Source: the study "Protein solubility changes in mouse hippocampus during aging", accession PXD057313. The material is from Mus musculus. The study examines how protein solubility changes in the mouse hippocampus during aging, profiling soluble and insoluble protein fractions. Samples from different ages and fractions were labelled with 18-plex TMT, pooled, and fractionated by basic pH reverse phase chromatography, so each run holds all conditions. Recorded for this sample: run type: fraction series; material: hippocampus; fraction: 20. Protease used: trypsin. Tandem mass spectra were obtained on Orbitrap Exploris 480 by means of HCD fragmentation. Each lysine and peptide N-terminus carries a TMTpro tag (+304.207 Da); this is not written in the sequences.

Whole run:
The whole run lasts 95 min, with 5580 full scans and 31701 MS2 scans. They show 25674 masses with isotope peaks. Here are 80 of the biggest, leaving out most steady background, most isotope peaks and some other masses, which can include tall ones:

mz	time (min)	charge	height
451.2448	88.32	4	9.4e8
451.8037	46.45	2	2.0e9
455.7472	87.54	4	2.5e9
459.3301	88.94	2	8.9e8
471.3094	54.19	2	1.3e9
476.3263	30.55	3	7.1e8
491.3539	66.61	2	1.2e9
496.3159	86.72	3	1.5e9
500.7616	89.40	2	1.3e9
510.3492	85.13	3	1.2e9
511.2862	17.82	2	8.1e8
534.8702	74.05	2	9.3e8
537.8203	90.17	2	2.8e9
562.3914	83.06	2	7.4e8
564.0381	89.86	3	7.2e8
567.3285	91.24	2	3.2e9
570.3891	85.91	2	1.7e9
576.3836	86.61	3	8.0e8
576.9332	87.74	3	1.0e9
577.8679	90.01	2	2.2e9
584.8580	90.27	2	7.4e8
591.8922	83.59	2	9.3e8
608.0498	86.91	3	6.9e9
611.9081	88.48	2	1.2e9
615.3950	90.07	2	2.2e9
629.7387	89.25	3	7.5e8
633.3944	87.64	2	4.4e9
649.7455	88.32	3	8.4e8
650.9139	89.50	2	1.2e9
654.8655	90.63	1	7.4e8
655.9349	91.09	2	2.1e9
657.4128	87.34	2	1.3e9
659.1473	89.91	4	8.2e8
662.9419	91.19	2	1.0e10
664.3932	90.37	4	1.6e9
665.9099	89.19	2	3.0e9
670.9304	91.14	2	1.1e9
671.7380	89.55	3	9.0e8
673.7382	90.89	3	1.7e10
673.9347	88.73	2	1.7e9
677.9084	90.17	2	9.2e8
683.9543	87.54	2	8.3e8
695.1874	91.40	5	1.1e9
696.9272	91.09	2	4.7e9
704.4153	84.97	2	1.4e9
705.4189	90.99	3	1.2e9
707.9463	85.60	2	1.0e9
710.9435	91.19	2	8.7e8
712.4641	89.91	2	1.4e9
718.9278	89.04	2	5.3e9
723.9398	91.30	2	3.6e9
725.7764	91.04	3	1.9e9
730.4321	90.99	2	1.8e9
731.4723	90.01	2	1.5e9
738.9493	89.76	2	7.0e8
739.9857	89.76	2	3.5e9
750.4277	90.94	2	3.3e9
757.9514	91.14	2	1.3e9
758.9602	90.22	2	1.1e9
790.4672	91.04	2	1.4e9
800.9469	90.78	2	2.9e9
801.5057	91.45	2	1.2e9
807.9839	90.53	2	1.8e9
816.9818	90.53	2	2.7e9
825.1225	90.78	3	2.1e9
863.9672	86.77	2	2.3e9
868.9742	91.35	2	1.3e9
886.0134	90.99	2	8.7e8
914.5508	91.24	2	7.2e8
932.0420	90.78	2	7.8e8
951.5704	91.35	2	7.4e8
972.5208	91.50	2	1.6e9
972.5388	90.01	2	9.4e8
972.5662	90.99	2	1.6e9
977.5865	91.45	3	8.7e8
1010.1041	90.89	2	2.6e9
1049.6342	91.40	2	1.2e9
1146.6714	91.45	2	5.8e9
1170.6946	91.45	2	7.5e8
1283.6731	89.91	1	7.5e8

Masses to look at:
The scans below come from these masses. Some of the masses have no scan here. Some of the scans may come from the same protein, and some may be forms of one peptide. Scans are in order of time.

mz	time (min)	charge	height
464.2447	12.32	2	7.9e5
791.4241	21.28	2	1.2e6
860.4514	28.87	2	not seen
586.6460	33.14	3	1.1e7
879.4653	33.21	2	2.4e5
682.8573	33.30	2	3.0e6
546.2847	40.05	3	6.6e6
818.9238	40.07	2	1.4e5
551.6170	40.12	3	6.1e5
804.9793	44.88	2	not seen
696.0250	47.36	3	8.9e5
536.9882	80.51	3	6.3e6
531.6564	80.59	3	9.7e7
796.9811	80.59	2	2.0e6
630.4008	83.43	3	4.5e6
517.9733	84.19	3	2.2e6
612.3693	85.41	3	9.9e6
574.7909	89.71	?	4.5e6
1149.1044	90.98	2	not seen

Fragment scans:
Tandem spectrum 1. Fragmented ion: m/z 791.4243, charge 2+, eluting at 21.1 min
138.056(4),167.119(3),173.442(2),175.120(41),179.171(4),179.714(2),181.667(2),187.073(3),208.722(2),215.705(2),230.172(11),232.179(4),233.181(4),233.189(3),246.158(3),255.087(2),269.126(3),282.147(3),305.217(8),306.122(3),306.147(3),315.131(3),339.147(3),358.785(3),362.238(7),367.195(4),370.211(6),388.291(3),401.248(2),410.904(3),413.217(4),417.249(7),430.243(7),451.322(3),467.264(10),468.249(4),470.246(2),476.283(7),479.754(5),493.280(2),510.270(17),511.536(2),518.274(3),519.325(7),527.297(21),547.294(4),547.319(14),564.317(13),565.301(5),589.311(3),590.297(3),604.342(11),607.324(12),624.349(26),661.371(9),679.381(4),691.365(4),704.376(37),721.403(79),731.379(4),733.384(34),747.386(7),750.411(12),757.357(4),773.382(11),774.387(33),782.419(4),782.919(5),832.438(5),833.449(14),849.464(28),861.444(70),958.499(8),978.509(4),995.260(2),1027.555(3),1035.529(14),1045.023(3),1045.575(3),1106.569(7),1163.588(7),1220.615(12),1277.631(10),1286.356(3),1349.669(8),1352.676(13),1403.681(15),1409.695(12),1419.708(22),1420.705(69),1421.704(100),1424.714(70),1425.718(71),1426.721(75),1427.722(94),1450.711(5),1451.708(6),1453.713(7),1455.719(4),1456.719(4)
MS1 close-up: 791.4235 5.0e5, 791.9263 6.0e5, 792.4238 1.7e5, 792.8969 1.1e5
Leading candidate: GGGAGEQPPPPSAR
Match confidence: near certain
Alternative assignments: none found
Protein: Serine/threonine-protein kinase BRSK1 (Brsk1, Q5RJI5)
Fragment matches: 175.120 (y1), 246.158 (y2), 430.243 (y4), 527.297 (y5), 624.349 (y6), 721.403 (y7), 849.464 (y8), 978.509 (y9), 1035.529 (y10), 1106.569 (y11), 1163.588 (y12), 1220.615 (y13), 362.238 (b1), 476.283 (b3), 547.319 (b4), 604.342 (b5), 733.384 (b6), 861.444 (b7), 958.499 (b8), 413.217 (y4-NH3), 510.270 (y5-NH3), 607.324 (y6-NH3), 704.376 (y7-NH3), 832.438 (y8-NH3), 401.248 (b2-H2O), 519.325 (a4), 833.449 (a7), 782.419 (precursor-H2O(2+)), 282.147 (internal PPS), 315.131 (internal GEQ), 547.294 (internal PPPPSA), 305.217 (whole tag), 782.919 (precursor-H2O(2+)+i)

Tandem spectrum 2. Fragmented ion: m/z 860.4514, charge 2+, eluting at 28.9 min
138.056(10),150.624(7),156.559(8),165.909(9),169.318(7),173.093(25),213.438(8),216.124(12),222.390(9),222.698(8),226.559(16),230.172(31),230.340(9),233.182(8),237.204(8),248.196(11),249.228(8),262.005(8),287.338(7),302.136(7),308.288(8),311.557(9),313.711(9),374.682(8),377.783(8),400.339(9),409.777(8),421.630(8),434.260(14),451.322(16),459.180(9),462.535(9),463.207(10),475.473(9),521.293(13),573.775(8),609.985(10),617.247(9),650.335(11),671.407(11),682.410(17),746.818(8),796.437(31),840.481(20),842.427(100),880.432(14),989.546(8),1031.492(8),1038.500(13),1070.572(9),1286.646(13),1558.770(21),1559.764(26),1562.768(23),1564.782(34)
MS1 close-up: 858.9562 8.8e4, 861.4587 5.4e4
Leading candidate: ESETEGTSSGK
Match confidence: near certain
Alternative assignments: none found
Protein: Zinc finger with KRAB and SCAN domains 16 (Zkscan16, A2ALW2)
Fragment matches: 451.322 (y1), 682.410 (y4), 840.481 (y6), 1070.572 (y8), 1286.646 (y10), 434.260 (b1), 521.293 (b2), 650.335 (b3), 880.432 (b5), 1038.500 (b7)

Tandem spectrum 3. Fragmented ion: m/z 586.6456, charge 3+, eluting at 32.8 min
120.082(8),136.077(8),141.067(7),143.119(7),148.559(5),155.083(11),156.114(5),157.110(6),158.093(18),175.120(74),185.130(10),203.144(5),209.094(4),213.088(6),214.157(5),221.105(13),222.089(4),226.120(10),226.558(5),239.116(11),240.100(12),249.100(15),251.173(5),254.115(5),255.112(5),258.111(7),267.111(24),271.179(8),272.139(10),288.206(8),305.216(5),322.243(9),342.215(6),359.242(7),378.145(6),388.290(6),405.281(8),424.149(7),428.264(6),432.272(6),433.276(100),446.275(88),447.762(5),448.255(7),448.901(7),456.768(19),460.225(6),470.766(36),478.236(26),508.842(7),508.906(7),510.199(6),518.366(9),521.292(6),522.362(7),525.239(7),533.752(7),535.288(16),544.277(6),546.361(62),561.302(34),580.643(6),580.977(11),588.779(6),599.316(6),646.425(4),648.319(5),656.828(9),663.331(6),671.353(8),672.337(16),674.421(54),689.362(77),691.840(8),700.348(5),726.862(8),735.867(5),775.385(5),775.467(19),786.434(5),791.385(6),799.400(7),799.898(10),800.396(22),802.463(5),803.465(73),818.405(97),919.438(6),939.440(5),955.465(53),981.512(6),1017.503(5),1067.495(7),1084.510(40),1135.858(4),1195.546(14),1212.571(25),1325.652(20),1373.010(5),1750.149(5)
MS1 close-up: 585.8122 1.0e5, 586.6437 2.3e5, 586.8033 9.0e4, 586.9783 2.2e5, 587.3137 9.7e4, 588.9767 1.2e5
Leading candidate: QIQEHEQDSALR
Match confidence: near certain
Alternative assignments: none found
Protein: Serine/threonine-protein kinase TAO2 (Taok2, Q6ZQ29)
Fragment matches: 175.120 (y1), 288.206 (y2), 359.242 (y3), 446.275 (y4), 561.302 (y5), 689.362 (y6), 818.405 (y7), 955.465 (y8), 478.236 (y8(2+)), 1084.510 (y9), 1212.571 (y10), 1325.652 (y11), 663.331 (y11(2+)), 433.276 (b1), 546.361 (b2), 674.421 (b3), 803.465 (b4), 470.766 (b5(2+)), 535.288 (b6(2+)), 599.316 (b7(2+)), 656.828 (b8(2+)), 700.348 (b9(2+)), 735.867 (b10(2+)), 157.110 (y1-H2O), 158.093 (y1-NH3), 271.179 (y2-NH3), 342.215 (y3-NH3), 428.264 (y4-H2O), 544.277 (y5-NH3), 671.353 (y6-H2O), 672.337 (y6-NH3), 800.396 (y7-H2O), 533.752 (y9-H2O(2+)), 1195.546 (y10-NH3), 786.434 (b4-NH3), 648.319 (b8-NH3(2+)), 691.840 (b9-NH3(2+)), 726.862 (b10-H2O(2+)), 405.281 (a1), 518.366 (a2), 646.425 (a3), 775.467 (a4), 580.643 (precursor-H2O(3+)), 185.130 (internal AL), 239.116 (internal EH-CO), 240.100 (internal QE-H2O), 249.100 (internal EH-H2O), 258.111 (internal QE), 267.111 (internal EH), 510.199 (internal HEQD), 305.216 (whole tag), 580.977 (precursor-H2O(3+)+i)

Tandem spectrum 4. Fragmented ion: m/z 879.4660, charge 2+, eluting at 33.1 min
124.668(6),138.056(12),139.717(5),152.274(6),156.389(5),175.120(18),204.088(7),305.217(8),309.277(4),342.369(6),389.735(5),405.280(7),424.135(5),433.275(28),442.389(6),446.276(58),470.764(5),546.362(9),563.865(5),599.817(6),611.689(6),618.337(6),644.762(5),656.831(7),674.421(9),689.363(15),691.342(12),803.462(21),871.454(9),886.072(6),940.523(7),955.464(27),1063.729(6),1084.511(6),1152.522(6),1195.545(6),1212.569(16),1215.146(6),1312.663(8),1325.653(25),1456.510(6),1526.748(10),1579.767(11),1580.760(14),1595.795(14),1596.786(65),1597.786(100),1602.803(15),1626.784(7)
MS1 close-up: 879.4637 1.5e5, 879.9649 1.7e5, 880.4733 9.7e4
The same neutral mass as scan 3, in a different charge state and at about the same time. Recurring here: that scan's b8(2+), y1, y4, y6, y8, y9, y10 and y11.
Leading candidate: QIQEHEQDSALR
Match confidence: near certain
Alternative assignments: none found
Protein: Serine/threonine-protein kinase TAO2 (Taok2, Q6ZQ29)
Fragment matches: 175.120 (y1), 446.276 (y4), 689.363 (y6), 955.464 (y8), 1084.511 (y9), 1212.569 (y10), 1325.653 (y11), 433.275 (b1), 546.362 (b2), 674.421 (b3), 803.462 (b4), 940.523 (b5), 1312.663 (b8), 656.831 (b8(2+)), 1195.545 (y10-NH3), 691.342 (b9-H2O(2+)), 405.280 (a1), 305.217 (whole tag)

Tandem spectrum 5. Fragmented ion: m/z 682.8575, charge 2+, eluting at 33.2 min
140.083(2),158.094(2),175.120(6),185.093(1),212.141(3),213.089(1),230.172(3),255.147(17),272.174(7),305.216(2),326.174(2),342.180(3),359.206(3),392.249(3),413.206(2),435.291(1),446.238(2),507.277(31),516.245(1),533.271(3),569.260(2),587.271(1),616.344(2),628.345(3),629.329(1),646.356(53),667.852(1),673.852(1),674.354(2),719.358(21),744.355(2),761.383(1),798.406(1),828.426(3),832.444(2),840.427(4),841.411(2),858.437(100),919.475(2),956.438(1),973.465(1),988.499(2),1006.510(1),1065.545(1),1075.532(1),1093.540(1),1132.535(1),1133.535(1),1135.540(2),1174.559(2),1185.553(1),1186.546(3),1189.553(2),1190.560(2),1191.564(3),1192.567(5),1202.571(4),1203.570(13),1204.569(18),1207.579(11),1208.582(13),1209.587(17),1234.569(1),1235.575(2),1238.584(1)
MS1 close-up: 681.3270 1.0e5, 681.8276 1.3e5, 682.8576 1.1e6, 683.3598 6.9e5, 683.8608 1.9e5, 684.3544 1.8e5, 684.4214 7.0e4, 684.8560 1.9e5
Leading candidate: SDPDLSSSPR
Match confidence: near certain
Alternative assignments: none found
Protein: Serine/threonine-protein kinase BRSK1 (Brsk1, Q5RJI5)
Fragment matches: 175.120 (y1), 272.174 (y2), 359.206 (y3), 446.238 (y4), 533.271 (y5), 646.356 (y6), 761.383 (y7), 858.437 (y8), 973.465 (y9), 392.249 (b1), 507.277 (b2), 719.358 (b4), 832.444 (b5), 919.475 (b6), 1006.510 (b7), 1093.540 (b8), 158.094 (y1-NH3), 255.147 (y2-NH3), 342.180 (y3-NH3), 516.245 (y5-NH3), 628.345 (y6-H2O), 629.329 (y6-NH3), 744.355 (y7-NH3), 840.427 (y8-H2O), 841.411 (y8-NH3), 956.438 (y9-NH3), 988.499 (b7-H2O), 1075.532 (b8-H2O), 1065.545 (a8), 673.852 (precursor-H2O(2+)), 185.093 (internal SP), 213.089 (internal DP), 326.174 (internal PDL), 413.206 (internal PDLS), 587.271 (internal PDLSSS), 305.216 (whole tag), 674.354 (precursor-H2O(2+)+i)

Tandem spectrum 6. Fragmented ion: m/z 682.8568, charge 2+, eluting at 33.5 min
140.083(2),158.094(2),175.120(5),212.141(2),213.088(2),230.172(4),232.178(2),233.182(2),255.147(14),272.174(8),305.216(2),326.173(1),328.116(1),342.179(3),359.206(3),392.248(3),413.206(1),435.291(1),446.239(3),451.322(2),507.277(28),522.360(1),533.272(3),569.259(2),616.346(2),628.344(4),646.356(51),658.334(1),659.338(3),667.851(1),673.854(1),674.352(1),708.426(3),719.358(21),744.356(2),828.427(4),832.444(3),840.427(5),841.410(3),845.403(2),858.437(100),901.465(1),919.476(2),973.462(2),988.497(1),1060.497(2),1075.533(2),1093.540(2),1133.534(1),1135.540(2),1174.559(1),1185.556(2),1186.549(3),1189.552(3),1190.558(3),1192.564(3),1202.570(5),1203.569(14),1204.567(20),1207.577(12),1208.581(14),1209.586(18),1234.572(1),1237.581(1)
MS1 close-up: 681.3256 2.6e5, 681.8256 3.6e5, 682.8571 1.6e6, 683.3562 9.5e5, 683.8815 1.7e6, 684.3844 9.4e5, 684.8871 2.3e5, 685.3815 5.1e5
Same precursor as scan 5 and at about the same time. The peaks in common include scan 5's y1, y2, y3, y4, y5, y6, y8 and y9.
Leading candidate: SDPDLSSSPR
Match confidence: near certain
Alternative assignments: none found
Protein: Serine/threonine-protein kinase BRSK1 (Brsk1, Q5RJI5)
Fragment matches: 175.120 (y1), 272.174 (y2), 359.206 (y3), 446.239 (y4), 533.272 (y5), 646.356 (y6), 858.437 (y8), 973.462 (y9), 392.248 (b1), 507.277 (b2), 719.358 (b4), 832.444 (b5), 919.476 (b6), 1093.540 (b8), 158.094 (y1-NH3), 255.147 (y2-NH3), 342.179 (y3-NH3), 628.344 (y6-H2O), 744.356 (y7-NH3), 840.427 (y8-H2O), 841.410 (y8-NH3), 901.465 (b6-H2O), 988.497 (b7-H2O), 1075.533 (b8-H2O), 673.854 (precursor-H2O(2+)), 213.088 (internal DP), 326.173 (internal PDL), 328.116 (internal DPD), 413.206 (internal PDLS), 305.216 (whole tag), 674.352 (precursor-H2O(2+)+i)

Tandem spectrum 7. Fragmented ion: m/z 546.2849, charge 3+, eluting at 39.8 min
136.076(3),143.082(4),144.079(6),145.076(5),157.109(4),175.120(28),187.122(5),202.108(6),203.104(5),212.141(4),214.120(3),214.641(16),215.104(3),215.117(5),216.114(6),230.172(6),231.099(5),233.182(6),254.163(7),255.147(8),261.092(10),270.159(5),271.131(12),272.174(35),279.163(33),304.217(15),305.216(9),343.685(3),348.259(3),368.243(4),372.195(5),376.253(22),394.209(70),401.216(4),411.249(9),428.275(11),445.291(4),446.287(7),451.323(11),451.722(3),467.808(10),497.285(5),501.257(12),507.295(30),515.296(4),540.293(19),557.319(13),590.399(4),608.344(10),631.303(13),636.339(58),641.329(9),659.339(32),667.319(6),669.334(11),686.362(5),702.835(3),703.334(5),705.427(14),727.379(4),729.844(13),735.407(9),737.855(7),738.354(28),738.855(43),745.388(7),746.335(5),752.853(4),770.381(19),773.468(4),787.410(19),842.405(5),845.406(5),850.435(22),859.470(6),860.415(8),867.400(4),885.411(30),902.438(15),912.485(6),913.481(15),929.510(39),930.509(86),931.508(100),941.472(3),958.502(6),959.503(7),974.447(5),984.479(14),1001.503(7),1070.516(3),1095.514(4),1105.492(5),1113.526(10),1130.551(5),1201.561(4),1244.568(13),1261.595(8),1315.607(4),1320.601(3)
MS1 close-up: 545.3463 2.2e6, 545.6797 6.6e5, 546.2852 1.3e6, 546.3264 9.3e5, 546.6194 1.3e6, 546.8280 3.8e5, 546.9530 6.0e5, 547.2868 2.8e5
Leading candidate: AMEVDTEERPR
Match confidence: near certain
Alternative assignments: none found
Protein: Nucleolar protein 16 (Nop16, Q9CPT5)
Fragment matches: 175.120 (y1), 272.174 (y2), 428.275 (y3), 214.641 (y3(2+)), 557.319 (y4), 279.163 (y4(2+)), 686.362 (y5), 343.685 (y5(2+)), 787.410 (y6), 394.209 (y6(2+)), 902.438 (y7), 451.722 (y7(2+)), 1001.503 (y8), 501.257 (y8(2+)), 1130.551 (y9), 1261.595 (y10), 631.303 (y10(2+)), 376.253 (b1), 507.295 (b2), 636.339 (b3), 735.407 (b4), 850.435 (b5), 157.109 (y1-H2O), 254.163 (y2-H2O), 255.147 (y2-NH3), 411.249 (y3-NH3), 540.293 (y4-NH3), 270.159 (y4-H2O(2+)), 669.334 (y5-NH3), 770.381 (y6-NH3), 885.411 (y7-NH3), 984.479 (y8-NH3), 1113.526 (y9-NH3), 1244.568 (y10-NH3), 348.259 (a1), 608.344 (a3), 203.104 (internal TE-CO), 215.104 (internal VD), 231.099 (internal TE), 261.092 (internal ME), 305.216 (whole tag)

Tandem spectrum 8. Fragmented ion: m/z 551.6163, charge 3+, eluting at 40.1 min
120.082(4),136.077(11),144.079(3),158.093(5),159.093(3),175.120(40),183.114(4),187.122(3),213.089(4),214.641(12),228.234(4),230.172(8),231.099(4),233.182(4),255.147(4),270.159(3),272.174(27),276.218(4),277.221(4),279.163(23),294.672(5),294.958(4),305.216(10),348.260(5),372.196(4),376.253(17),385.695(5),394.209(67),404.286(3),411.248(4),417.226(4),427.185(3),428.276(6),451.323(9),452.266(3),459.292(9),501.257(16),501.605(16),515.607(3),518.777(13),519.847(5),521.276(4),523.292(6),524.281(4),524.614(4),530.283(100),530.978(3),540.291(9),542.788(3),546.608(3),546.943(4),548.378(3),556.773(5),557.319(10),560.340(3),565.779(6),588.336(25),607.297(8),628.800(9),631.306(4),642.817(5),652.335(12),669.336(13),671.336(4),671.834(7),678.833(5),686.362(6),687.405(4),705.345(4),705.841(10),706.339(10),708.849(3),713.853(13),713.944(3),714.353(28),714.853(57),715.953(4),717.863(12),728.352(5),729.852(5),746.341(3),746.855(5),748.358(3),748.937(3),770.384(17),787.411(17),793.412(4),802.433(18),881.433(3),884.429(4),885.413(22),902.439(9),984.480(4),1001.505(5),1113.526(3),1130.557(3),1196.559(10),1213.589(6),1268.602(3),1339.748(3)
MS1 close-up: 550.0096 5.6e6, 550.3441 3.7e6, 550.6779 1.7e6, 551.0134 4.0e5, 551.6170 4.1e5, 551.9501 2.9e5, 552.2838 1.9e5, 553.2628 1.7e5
Against scan 7, this peptide measures about 15.99 Da heavier. Recurring here: scan 7's y4(2+), y5, y6, y6(2+), y7, y8, y8(2+) and y9. Shifted by that mass: that scan's b2 to 523.292, b3 to 652.335.
Leading candidate: AM[+15.9949]EVDTEERPR
Match confidence: near certain
Alternative assignments: none found
Protein: Nucleolar protein 16 (Nop16, Q9CPT5)
Fragment matches: 175.120 (y1), 272.174 (y2), 428.276 (y3), 214.641 (y3(2+)), 557.319 (y4), 279.163 (y4(2+)), 686.362 (y5), 787.411 (y6), 394.209 (y6(2+)), 902.439 (y7), 1001.505 (y8), 501.257 (y8(2+)), 1130.557 (y9), 565.779 (y9(2+)), 376.253 (b1), 523.292 (b2), 652.335 (b3), 158.093 (y1-NH3), 255.147 (y2-NH3), 411.248 (y3-NH3), 540.291 (y4-NH3), 270.159 (y4-H2O(2+)), 669.336 (y5-NH3), 770.384 (y6-NH3), 385.695 (y6-NH3(2+)), 884.429 (y7-H2O), 885.413 (y7-NH3), 984.480 (y8-NH3), 1113.526 (y9-NH3), 556.773 (y9-H2O(2+)), 1213.589 (y10-CH4SO), 459.292 (b2-CH4SO), 588.336 (b3-CH4SO), 687.405 (b4-CH4SO), 802.433 (b5-CH4SO), 348.260 (a1), 530.283 (precursor-CH4SO(3+)), 213.089 (internal TE-H2O), 231.099 (internal TE), 305.216 (whole tag)

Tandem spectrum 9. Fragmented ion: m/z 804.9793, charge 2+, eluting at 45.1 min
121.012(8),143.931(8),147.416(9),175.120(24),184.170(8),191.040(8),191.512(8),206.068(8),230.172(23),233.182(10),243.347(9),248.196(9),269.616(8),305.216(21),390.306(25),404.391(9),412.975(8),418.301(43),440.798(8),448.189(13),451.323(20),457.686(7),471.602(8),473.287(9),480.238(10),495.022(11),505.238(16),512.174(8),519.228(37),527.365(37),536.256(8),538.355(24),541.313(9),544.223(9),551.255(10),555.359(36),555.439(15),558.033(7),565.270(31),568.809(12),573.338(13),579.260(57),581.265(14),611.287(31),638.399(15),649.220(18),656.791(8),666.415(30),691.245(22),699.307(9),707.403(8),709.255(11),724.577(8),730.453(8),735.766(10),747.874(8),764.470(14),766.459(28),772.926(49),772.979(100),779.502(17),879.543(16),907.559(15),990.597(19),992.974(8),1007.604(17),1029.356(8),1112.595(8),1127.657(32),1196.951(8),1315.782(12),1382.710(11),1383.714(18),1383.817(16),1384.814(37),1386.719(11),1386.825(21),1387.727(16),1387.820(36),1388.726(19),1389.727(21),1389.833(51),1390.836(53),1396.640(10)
Leading candidate: LHM[+15.9949]QLQSK
Match confidence: near certain
Alternative assignments: none found
Protein: Beta-soluble NSF attachment protein (Napb, P28663)
Fragment matches: 451.323 (y1), 538.355 (y2), 666.415 (y3), 779.502 (y4), 907.559 (y5), 418.301 (b1), 555.359 (b2), 990.597 (y6-CH4SO), 1127.657 (y7-CH4SO), 638.399 (b3-CH4SO), 766.459 (b4-CH4SO), 879.543 (b5-CH4SO), 1007.604 (b6-CH4SO), 390.306 (a1), 527.365 (a2), 772.979 (precursor-CH4SO(2+)), 305.216 (whole tag)

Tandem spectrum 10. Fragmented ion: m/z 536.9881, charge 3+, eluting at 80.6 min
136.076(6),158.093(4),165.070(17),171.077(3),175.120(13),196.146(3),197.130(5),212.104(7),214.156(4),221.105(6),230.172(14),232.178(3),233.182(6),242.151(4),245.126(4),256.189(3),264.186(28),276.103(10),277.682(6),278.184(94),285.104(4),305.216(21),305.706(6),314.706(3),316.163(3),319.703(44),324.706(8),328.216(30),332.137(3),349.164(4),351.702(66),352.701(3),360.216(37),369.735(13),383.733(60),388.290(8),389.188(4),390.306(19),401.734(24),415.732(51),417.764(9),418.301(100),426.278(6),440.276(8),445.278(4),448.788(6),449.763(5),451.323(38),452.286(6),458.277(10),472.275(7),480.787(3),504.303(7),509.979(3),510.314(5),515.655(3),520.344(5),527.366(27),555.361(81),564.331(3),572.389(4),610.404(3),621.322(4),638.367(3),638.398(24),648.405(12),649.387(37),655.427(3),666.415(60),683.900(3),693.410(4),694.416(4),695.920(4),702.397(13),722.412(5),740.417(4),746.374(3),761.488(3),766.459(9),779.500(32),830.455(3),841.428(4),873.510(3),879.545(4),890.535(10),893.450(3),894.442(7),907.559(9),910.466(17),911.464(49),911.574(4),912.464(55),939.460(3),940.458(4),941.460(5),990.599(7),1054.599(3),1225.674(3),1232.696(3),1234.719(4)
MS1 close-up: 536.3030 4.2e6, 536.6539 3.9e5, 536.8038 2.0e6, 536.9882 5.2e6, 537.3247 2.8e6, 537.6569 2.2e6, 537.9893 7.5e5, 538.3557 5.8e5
The same neutral mass as scan 9, in a different charge state, but 35 min later. The peaks in common include scan 9's b1, b2, y1, y3, y4 and y5.
Leading candidate: LHM[+15.9949]QLQSK
Match confidence: near certain
Alternative assignments: none found
Protein: Beta-soluble NSF attachment protein (Napb, P28663)
Fragment matches: 451.323 (y1), 666.415 (y3), 779.500 (y4), 907.559 (y5), 1054.599 (y6), 418.301 (b1), 555.361 (b2), 278.184 (b2(2+)), 702.397 (b3), 351.702 (b3(2+)), 830.455 (b4), 415.732 (b4(2+)), 472.275 (b5(2+)), 520.344 (y2-H2O), 648.405 (y3-H2O), 649.387 (y3-NH3), 324.706 (y3-H2O(2+)), 761.488 (y4-H2O), 890.535 (y5-NH3), 445.278 (y5-H2O(2+)), 990.599 (y6-CH4SO), 638.398 (b3-CH4SO), 766.459 (b4-CH4SO), 879.545 (b5-CH4SO), 390.306 (a1), 527.366 (a2), 515.655 (precursor-CH4SO(3+)), 214.156 (internal QL-CO), 242.151 (internal QL), 276.103 (internal M[+15.9949]Q), 285.104 (internal HM[+15.9949]), 389.188 (internal M[+15.9949]QL), 305.216 (whole tag)

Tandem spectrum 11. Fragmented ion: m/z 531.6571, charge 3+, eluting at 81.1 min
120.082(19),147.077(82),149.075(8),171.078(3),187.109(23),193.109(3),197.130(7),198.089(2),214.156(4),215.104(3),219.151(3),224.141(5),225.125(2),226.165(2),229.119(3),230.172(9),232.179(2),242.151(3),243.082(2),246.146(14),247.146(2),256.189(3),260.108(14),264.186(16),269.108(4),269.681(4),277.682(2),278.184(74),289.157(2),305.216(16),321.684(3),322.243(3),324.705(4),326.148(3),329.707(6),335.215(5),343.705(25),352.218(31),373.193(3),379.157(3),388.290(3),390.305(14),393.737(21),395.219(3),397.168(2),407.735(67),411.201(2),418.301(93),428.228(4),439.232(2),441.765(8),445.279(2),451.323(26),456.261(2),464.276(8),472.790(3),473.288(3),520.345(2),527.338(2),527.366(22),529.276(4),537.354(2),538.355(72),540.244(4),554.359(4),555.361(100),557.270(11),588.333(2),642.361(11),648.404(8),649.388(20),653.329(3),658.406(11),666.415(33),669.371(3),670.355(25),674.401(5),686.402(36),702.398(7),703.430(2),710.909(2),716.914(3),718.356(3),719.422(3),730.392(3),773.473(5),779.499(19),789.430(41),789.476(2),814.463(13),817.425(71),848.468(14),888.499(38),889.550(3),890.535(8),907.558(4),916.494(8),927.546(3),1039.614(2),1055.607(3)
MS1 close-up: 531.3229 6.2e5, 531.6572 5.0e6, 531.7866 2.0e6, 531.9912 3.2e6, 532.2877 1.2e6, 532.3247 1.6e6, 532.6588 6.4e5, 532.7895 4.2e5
Relative to scan 10, this peptide measures about 15.99 Da lighter. The peaks in common include that scan's b1, b2, b2(2+), y1, y3, y4 and y5. Shifted by that mass, divided by the ion's charge: scan 10's b3 to 686.402, b3(2+) to 343.705, b4 to 814.463, b4(2+) to 407.735, b5(2+) to 464.276.
Leading candidate: LHMQLQSK
Match confidence: near certain
Alternative assignments: none found
Protein: Beta-soluble NSF attachment protein (Napb, P28663)
Fragment matches: 451.323 (y1), 226.165 (y1(2+)), 538.355 (y2), 269.681 (y2(2+)), 666.415 (y3), 779.499 (y4), 907.558 (y5), 588.333 (y7(2+)), 418.301 (b1), 555.361 (b2), 278.184 (b2(2+)), 686.402 (b3), 343.705 (b3(2+)), 814.463 (b4), 407.735 (b4(2+)), 927.546 (b5), 464.276 (b5(2+)), 1055.607 (b6), 520.345 (y2-H2O), 648.404 (y3-H2O), 649.388 (y3-NH3), 324.705 (y3-H2O(2+)), 889.550 (y5-H2O), 890.535 (y5-NH3), 445.279 (y5-H2O(2+)), 537.354 (b2-H2O), 390.305 (a1), 527.366 (a2), 658.406 (a3), 214.156 (internal QL-CO), 242.151 (internal QL), 260.108 (internal MQ), 269.108 (internal HM), 373.193 (internal MQL), 397.168 (internal HMQ), 305.216 (whole tag)

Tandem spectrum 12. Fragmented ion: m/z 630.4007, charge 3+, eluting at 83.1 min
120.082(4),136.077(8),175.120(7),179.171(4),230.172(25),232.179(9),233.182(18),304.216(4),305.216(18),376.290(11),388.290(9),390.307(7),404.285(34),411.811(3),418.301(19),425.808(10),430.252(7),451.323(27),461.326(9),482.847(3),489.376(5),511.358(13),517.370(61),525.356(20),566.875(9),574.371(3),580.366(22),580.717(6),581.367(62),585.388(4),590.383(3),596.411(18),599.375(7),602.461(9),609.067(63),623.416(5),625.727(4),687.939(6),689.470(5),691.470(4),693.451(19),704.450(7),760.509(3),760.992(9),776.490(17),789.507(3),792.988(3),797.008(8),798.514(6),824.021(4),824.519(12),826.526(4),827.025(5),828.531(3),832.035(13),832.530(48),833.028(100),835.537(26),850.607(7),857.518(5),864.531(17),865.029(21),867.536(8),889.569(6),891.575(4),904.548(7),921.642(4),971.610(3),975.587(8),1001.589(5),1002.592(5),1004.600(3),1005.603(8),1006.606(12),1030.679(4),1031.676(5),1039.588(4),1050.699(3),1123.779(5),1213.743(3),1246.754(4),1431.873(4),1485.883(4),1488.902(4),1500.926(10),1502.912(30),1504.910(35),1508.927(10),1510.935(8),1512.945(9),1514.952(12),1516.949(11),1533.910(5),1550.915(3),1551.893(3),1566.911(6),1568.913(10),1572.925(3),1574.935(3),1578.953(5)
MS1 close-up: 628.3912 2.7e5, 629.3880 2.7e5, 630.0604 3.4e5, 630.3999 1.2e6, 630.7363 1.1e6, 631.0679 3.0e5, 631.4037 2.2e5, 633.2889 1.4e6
Leading candidate: LKAQM[+15.9949]IEK
Match confidence: very likely
Alternative assignments: none found
Protein: Spectrin alpha chain, non-erythrocytic 1 (Sptan1, P16546)
Fragment matches: 451.323 (y1), 580.366 (y2), 693.451 (y3), 1039.588 (y6), 418.301 (b1), 850.607 (b2), 425.808 (b2(2+)), 921.642 (b3), 461.326 (b3(2+)), 525.356 (b4(2+)), 776.490 (y4-CH4SO), 904.548 (y5-CH4SO), 975.587 (y6-CH4SO), 390.307 (a1), 609.067 (precursor-CH4SO(3+)), 305.216 (whole tag)

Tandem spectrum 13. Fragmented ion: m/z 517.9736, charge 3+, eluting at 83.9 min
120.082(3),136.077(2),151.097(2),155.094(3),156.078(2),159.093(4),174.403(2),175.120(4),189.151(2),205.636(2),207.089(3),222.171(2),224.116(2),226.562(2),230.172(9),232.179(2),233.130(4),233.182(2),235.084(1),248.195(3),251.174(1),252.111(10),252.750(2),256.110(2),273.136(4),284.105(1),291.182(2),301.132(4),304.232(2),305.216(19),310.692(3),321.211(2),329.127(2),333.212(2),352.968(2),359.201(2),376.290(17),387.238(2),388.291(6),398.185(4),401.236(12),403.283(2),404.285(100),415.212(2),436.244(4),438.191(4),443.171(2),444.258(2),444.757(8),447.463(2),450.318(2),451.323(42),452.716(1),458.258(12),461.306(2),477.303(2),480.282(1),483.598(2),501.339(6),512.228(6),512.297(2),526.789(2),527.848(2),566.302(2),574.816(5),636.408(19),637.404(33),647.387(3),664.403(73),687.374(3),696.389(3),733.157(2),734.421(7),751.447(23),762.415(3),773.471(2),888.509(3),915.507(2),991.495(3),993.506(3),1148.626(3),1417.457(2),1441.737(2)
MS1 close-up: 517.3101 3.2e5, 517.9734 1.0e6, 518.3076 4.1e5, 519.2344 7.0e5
Leading candidate: VPYHNWK
Match confidence: near certain
Alternative assignments: none found
Protein: cAMP and cAMP-inhibited cGMP 3',5'-cyclic phosphodiesterase 10A (Pde10a, Q8CA95)
Fragment matches: 451.323 (y1), 637.404 (y2), 751.447 (y3), 888.509 (y4), 444.757 (y4(2+)), 1148.626 (y6), 574.816 (y6(2+)), 404.285 (b1), 501.339 (b2), 664.403 (b3), 401.236 (b4(2+)), 915.507 (b5), 458.258 (b5(2+)), 310.692 (y2-NH3(2+)), 734.421 (y3-NH3), 436.244 (y4-NH3(2+)), 566.302 (y6-NH3(2+)), 376.290 (a1), 636.408 (a3), 512.297 (precursor-NH3(3+)), 224.116 (internal HN-CO), 252.111 (internal HN), 273.136 (internal YH-CO), 301.132 (internal YH), 398.185 (internal PYH), 438.191 (internal HNW), 512.228 (internal PYHN), 136.077 (immonium Y), 159.093 (immonium W), 305.216 (whole tag)

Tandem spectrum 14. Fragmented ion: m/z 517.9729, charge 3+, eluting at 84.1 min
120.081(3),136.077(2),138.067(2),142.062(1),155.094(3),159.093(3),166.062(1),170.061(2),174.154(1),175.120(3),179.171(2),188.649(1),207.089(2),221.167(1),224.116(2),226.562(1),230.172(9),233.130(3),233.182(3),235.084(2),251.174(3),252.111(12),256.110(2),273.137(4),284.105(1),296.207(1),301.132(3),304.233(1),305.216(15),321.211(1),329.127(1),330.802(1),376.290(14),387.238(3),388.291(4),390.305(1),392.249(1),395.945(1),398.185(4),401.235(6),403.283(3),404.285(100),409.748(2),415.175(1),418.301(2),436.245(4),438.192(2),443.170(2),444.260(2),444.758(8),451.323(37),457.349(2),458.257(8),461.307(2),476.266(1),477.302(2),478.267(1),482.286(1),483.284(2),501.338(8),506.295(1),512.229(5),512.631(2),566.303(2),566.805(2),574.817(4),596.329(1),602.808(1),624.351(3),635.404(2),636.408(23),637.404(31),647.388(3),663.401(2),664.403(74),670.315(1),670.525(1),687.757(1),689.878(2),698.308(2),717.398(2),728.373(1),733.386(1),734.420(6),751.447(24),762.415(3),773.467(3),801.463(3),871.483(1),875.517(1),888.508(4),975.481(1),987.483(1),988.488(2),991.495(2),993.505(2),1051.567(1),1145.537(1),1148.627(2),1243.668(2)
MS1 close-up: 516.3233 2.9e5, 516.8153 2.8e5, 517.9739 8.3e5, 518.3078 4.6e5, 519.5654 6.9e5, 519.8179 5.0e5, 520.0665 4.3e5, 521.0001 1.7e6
The same precursor as scan 13 and at about the same time. The peaks in common include that scan's b5(2+), y1, y2, y3, y4, y4(2+), y6 and y6(2+).
Leading candidate: VPYHNWK
Match confidence: near certain
Alternative assignments: none found
Protein: cAMP and cAMP-inhibited cGMP 3',5'-cyclic phosphodiesterase 10A (Pde10a, Q8CA95)
Fragment matches: 451.323 (y1), 637.404 (y2), 751.447 (y3), 888.508 (y4), 444.758 (y4(2+)), 1051.567 (y5), 1148.627 (y6), 574.817 (y6(2+)), 404.285 (b1), 501.338 (b2), 664.403 (b3), 801.463 (b4), 401.235 (b4(2+)), 458.257 (b5(2+)), 734.420 (y3-NH3), 871.483 (y4-NH3), 436.245 (y4-NH3(2+)), 566.303 (y6-NH3(2+)), 376.290 (a1), 636.408 (a3), 773.467 (a4), 224.116 (internal HN-CO), 252.111 (internal HN), 273.137 (internal YH-CO), 301.132 (internal YH), 398.185 (internal PYH), 415.175 (internal YHN), 438.192 (internal HNW), 512.229 (internal PYHN), 698.308 (internal PYHNW), 136.077 (immonium Y), 159.093 (immonium W), 305.216 (whole tag), 566.805 (y6-NH3(2+)+i)

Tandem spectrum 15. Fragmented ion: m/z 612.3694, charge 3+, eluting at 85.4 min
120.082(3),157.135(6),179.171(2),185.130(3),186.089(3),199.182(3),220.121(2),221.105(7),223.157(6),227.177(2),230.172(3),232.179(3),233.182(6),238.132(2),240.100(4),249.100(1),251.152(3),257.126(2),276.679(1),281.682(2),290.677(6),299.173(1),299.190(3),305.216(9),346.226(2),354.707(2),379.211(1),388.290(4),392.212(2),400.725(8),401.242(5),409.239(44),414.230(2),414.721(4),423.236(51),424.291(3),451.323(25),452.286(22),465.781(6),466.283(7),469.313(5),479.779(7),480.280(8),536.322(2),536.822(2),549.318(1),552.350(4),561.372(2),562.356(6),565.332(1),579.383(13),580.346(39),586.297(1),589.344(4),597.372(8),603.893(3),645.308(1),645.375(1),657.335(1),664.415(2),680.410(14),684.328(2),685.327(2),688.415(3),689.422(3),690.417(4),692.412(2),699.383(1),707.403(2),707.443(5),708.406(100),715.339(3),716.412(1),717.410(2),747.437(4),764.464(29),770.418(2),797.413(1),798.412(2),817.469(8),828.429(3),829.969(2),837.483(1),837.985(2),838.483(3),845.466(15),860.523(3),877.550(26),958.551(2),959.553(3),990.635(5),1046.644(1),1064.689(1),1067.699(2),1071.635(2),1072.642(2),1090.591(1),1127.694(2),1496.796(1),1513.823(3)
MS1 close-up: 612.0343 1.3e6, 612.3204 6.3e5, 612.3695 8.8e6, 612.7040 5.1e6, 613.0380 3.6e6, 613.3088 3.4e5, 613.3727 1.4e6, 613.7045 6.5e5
Leading candidate: FQQHILGQQK
Match confidence: near certain
Alternative assignments: none found
Protein: Serine/threonine-protein kinase TAO2 (Taok2, Q6ZQ29)
Fragment matches: 451.323 (y1), 579.383 (y2), 707.443 (y3), 764.464 (y4), 877.550 (y5), 990.635 (y6), 1127.694 (y7), 692.412 (y9(2+)), 452.286 (b1), 580.346 (b2), 708.406 (b3), 845.466 (b4), 423.236 (b4(2+)), 958.551 (b5), 479.779 (b5(2+)), 1071.635 (b6), 536.322 (b6(2+)), 561.372 (y2-H2O), 562.356 (y2-NH3), 281.682 (y2-NH3(2+)), 690.417 (y3-NH3), 747.437 (y4-NH3), 860.523 (y5-NH3), 414.230 (b4-H2O(2+)), 414.721 (b4-NH3(2+)), 424.291 (a1), 552.350 (a2), 680.410 (a3), 817.469 (a4), 186.089 (internal GQ), 199.182 (internal IL-CO), 223.157 (internal HI-CO), 227.177 (internal IL), 251.152 (internal HI), 257.126 (internal QQ), 299.173 (internal LGQ), 379.211 (internal QHI), 120.082 (immonium F), 305.216 (whole tag), 480.280 (b5(2+)+i), 536.822 (b6(2+)+i), 959.553 (b5+i), 1072.642 (b6+i)

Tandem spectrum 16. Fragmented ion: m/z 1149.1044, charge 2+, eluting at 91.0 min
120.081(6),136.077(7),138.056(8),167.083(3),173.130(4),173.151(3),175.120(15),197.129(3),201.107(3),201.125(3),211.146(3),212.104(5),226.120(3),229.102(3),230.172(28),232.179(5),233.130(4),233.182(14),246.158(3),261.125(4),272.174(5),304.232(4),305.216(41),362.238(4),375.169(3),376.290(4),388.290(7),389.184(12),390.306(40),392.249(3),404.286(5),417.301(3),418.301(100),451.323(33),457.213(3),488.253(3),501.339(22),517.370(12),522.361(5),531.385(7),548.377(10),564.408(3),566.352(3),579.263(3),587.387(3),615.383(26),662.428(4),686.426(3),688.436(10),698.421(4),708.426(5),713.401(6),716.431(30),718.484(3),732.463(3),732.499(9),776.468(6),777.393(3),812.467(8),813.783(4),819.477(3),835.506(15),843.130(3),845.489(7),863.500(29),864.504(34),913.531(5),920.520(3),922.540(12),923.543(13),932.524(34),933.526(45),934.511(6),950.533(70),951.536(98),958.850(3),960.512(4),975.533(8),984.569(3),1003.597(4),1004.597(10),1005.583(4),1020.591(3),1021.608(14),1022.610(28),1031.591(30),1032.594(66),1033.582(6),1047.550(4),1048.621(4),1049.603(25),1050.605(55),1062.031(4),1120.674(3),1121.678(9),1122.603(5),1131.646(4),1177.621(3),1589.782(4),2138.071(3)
Leading candidate: GFGFVYFQSHDAADK
Match confidence: very likely
Alternative assignments: none found
Protein: Heterogeneous nuclear ribonucleoprotein A0 (Hnrnpa0, Q9CX86)
Fragment matches: 451.323 (y1), 566.352 (y2), 708.426 (y4), 960.512 (y6), 1047.550 (y7), 362.238 (b1), 713.401 (b4), 812.467 (b5), 975.533 (b6), 1122.603 (b7), 1589.782 (b11), 120.081 (immonium F), 136.077 (immonium Y), 305.216 (whole tag)

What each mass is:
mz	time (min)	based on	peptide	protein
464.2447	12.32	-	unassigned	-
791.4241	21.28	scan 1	GGGAGEQPPPPSAR	Brsk1
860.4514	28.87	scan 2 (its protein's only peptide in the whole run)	ESETEGTSSGK	Zkscan16 (rests on one peptide)
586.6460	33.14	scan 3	QIQEHEQDSALR	Taok2
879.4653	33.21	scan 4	QIQEHEQDSALR	Taok2
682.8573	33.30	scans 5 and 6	SDPDLSSSPR	Brsk1
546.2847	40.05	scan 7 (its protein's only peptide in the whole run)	AMEVDTEERPR	Nop16 (rests on one peptide)
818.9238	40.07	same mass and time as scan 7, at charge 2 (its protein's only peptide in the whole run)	AMEVDTEERPR	Nop16 (rests on one peptide)
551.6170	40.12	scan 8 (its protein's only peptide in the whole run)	AM[+15.9949]EVDTEERPR	Nop16 (rests on one peptide)
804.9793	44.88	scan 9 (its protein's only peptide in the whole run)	LHM[+15.9949]QLQSK	Napb (rests on one peptide)
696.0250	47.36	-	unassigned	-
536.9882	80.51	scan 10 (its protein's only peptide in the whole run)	LHM[+15.9949]QLQSK	Napb (rests on one peptide)
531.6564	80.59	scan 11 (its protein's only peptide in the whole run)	LHMQLQSK	Napb (rests on one peptide)
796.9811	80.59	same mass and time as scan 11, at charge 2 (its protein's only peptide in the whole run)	LHMQLQSK	Napb (rests on one peptide)
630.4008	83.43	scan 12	LKAQM[+15.9949]IEK	Sptan1
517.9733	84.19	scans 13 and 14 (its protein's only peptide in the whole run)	VPYHNWK	Pde10a (rests on one peptide)
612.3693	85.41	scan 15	FQQHILGQQK	Taok2
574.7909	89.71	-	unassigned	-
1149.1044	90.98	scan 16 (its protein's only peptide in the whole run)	GFGFVYFQSHDAADK	Hnrnpa0 (rests on one peptide)

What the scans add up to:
- Scans 1, 5 and 6: 2 peptides of Serine/threonine-protein kinase BRSK1 (Brsk1, Q5RJI5). These scans cover residues 485-498 and 751-760 of its 778 residues.
- Scans 3, 4 and 15: 2 peptides of Serine/threonine-protein kinase TAO2 (Taok2, Q6ZQ29). These scans cover residues 485-496 and 571-580 of its 1240 residues.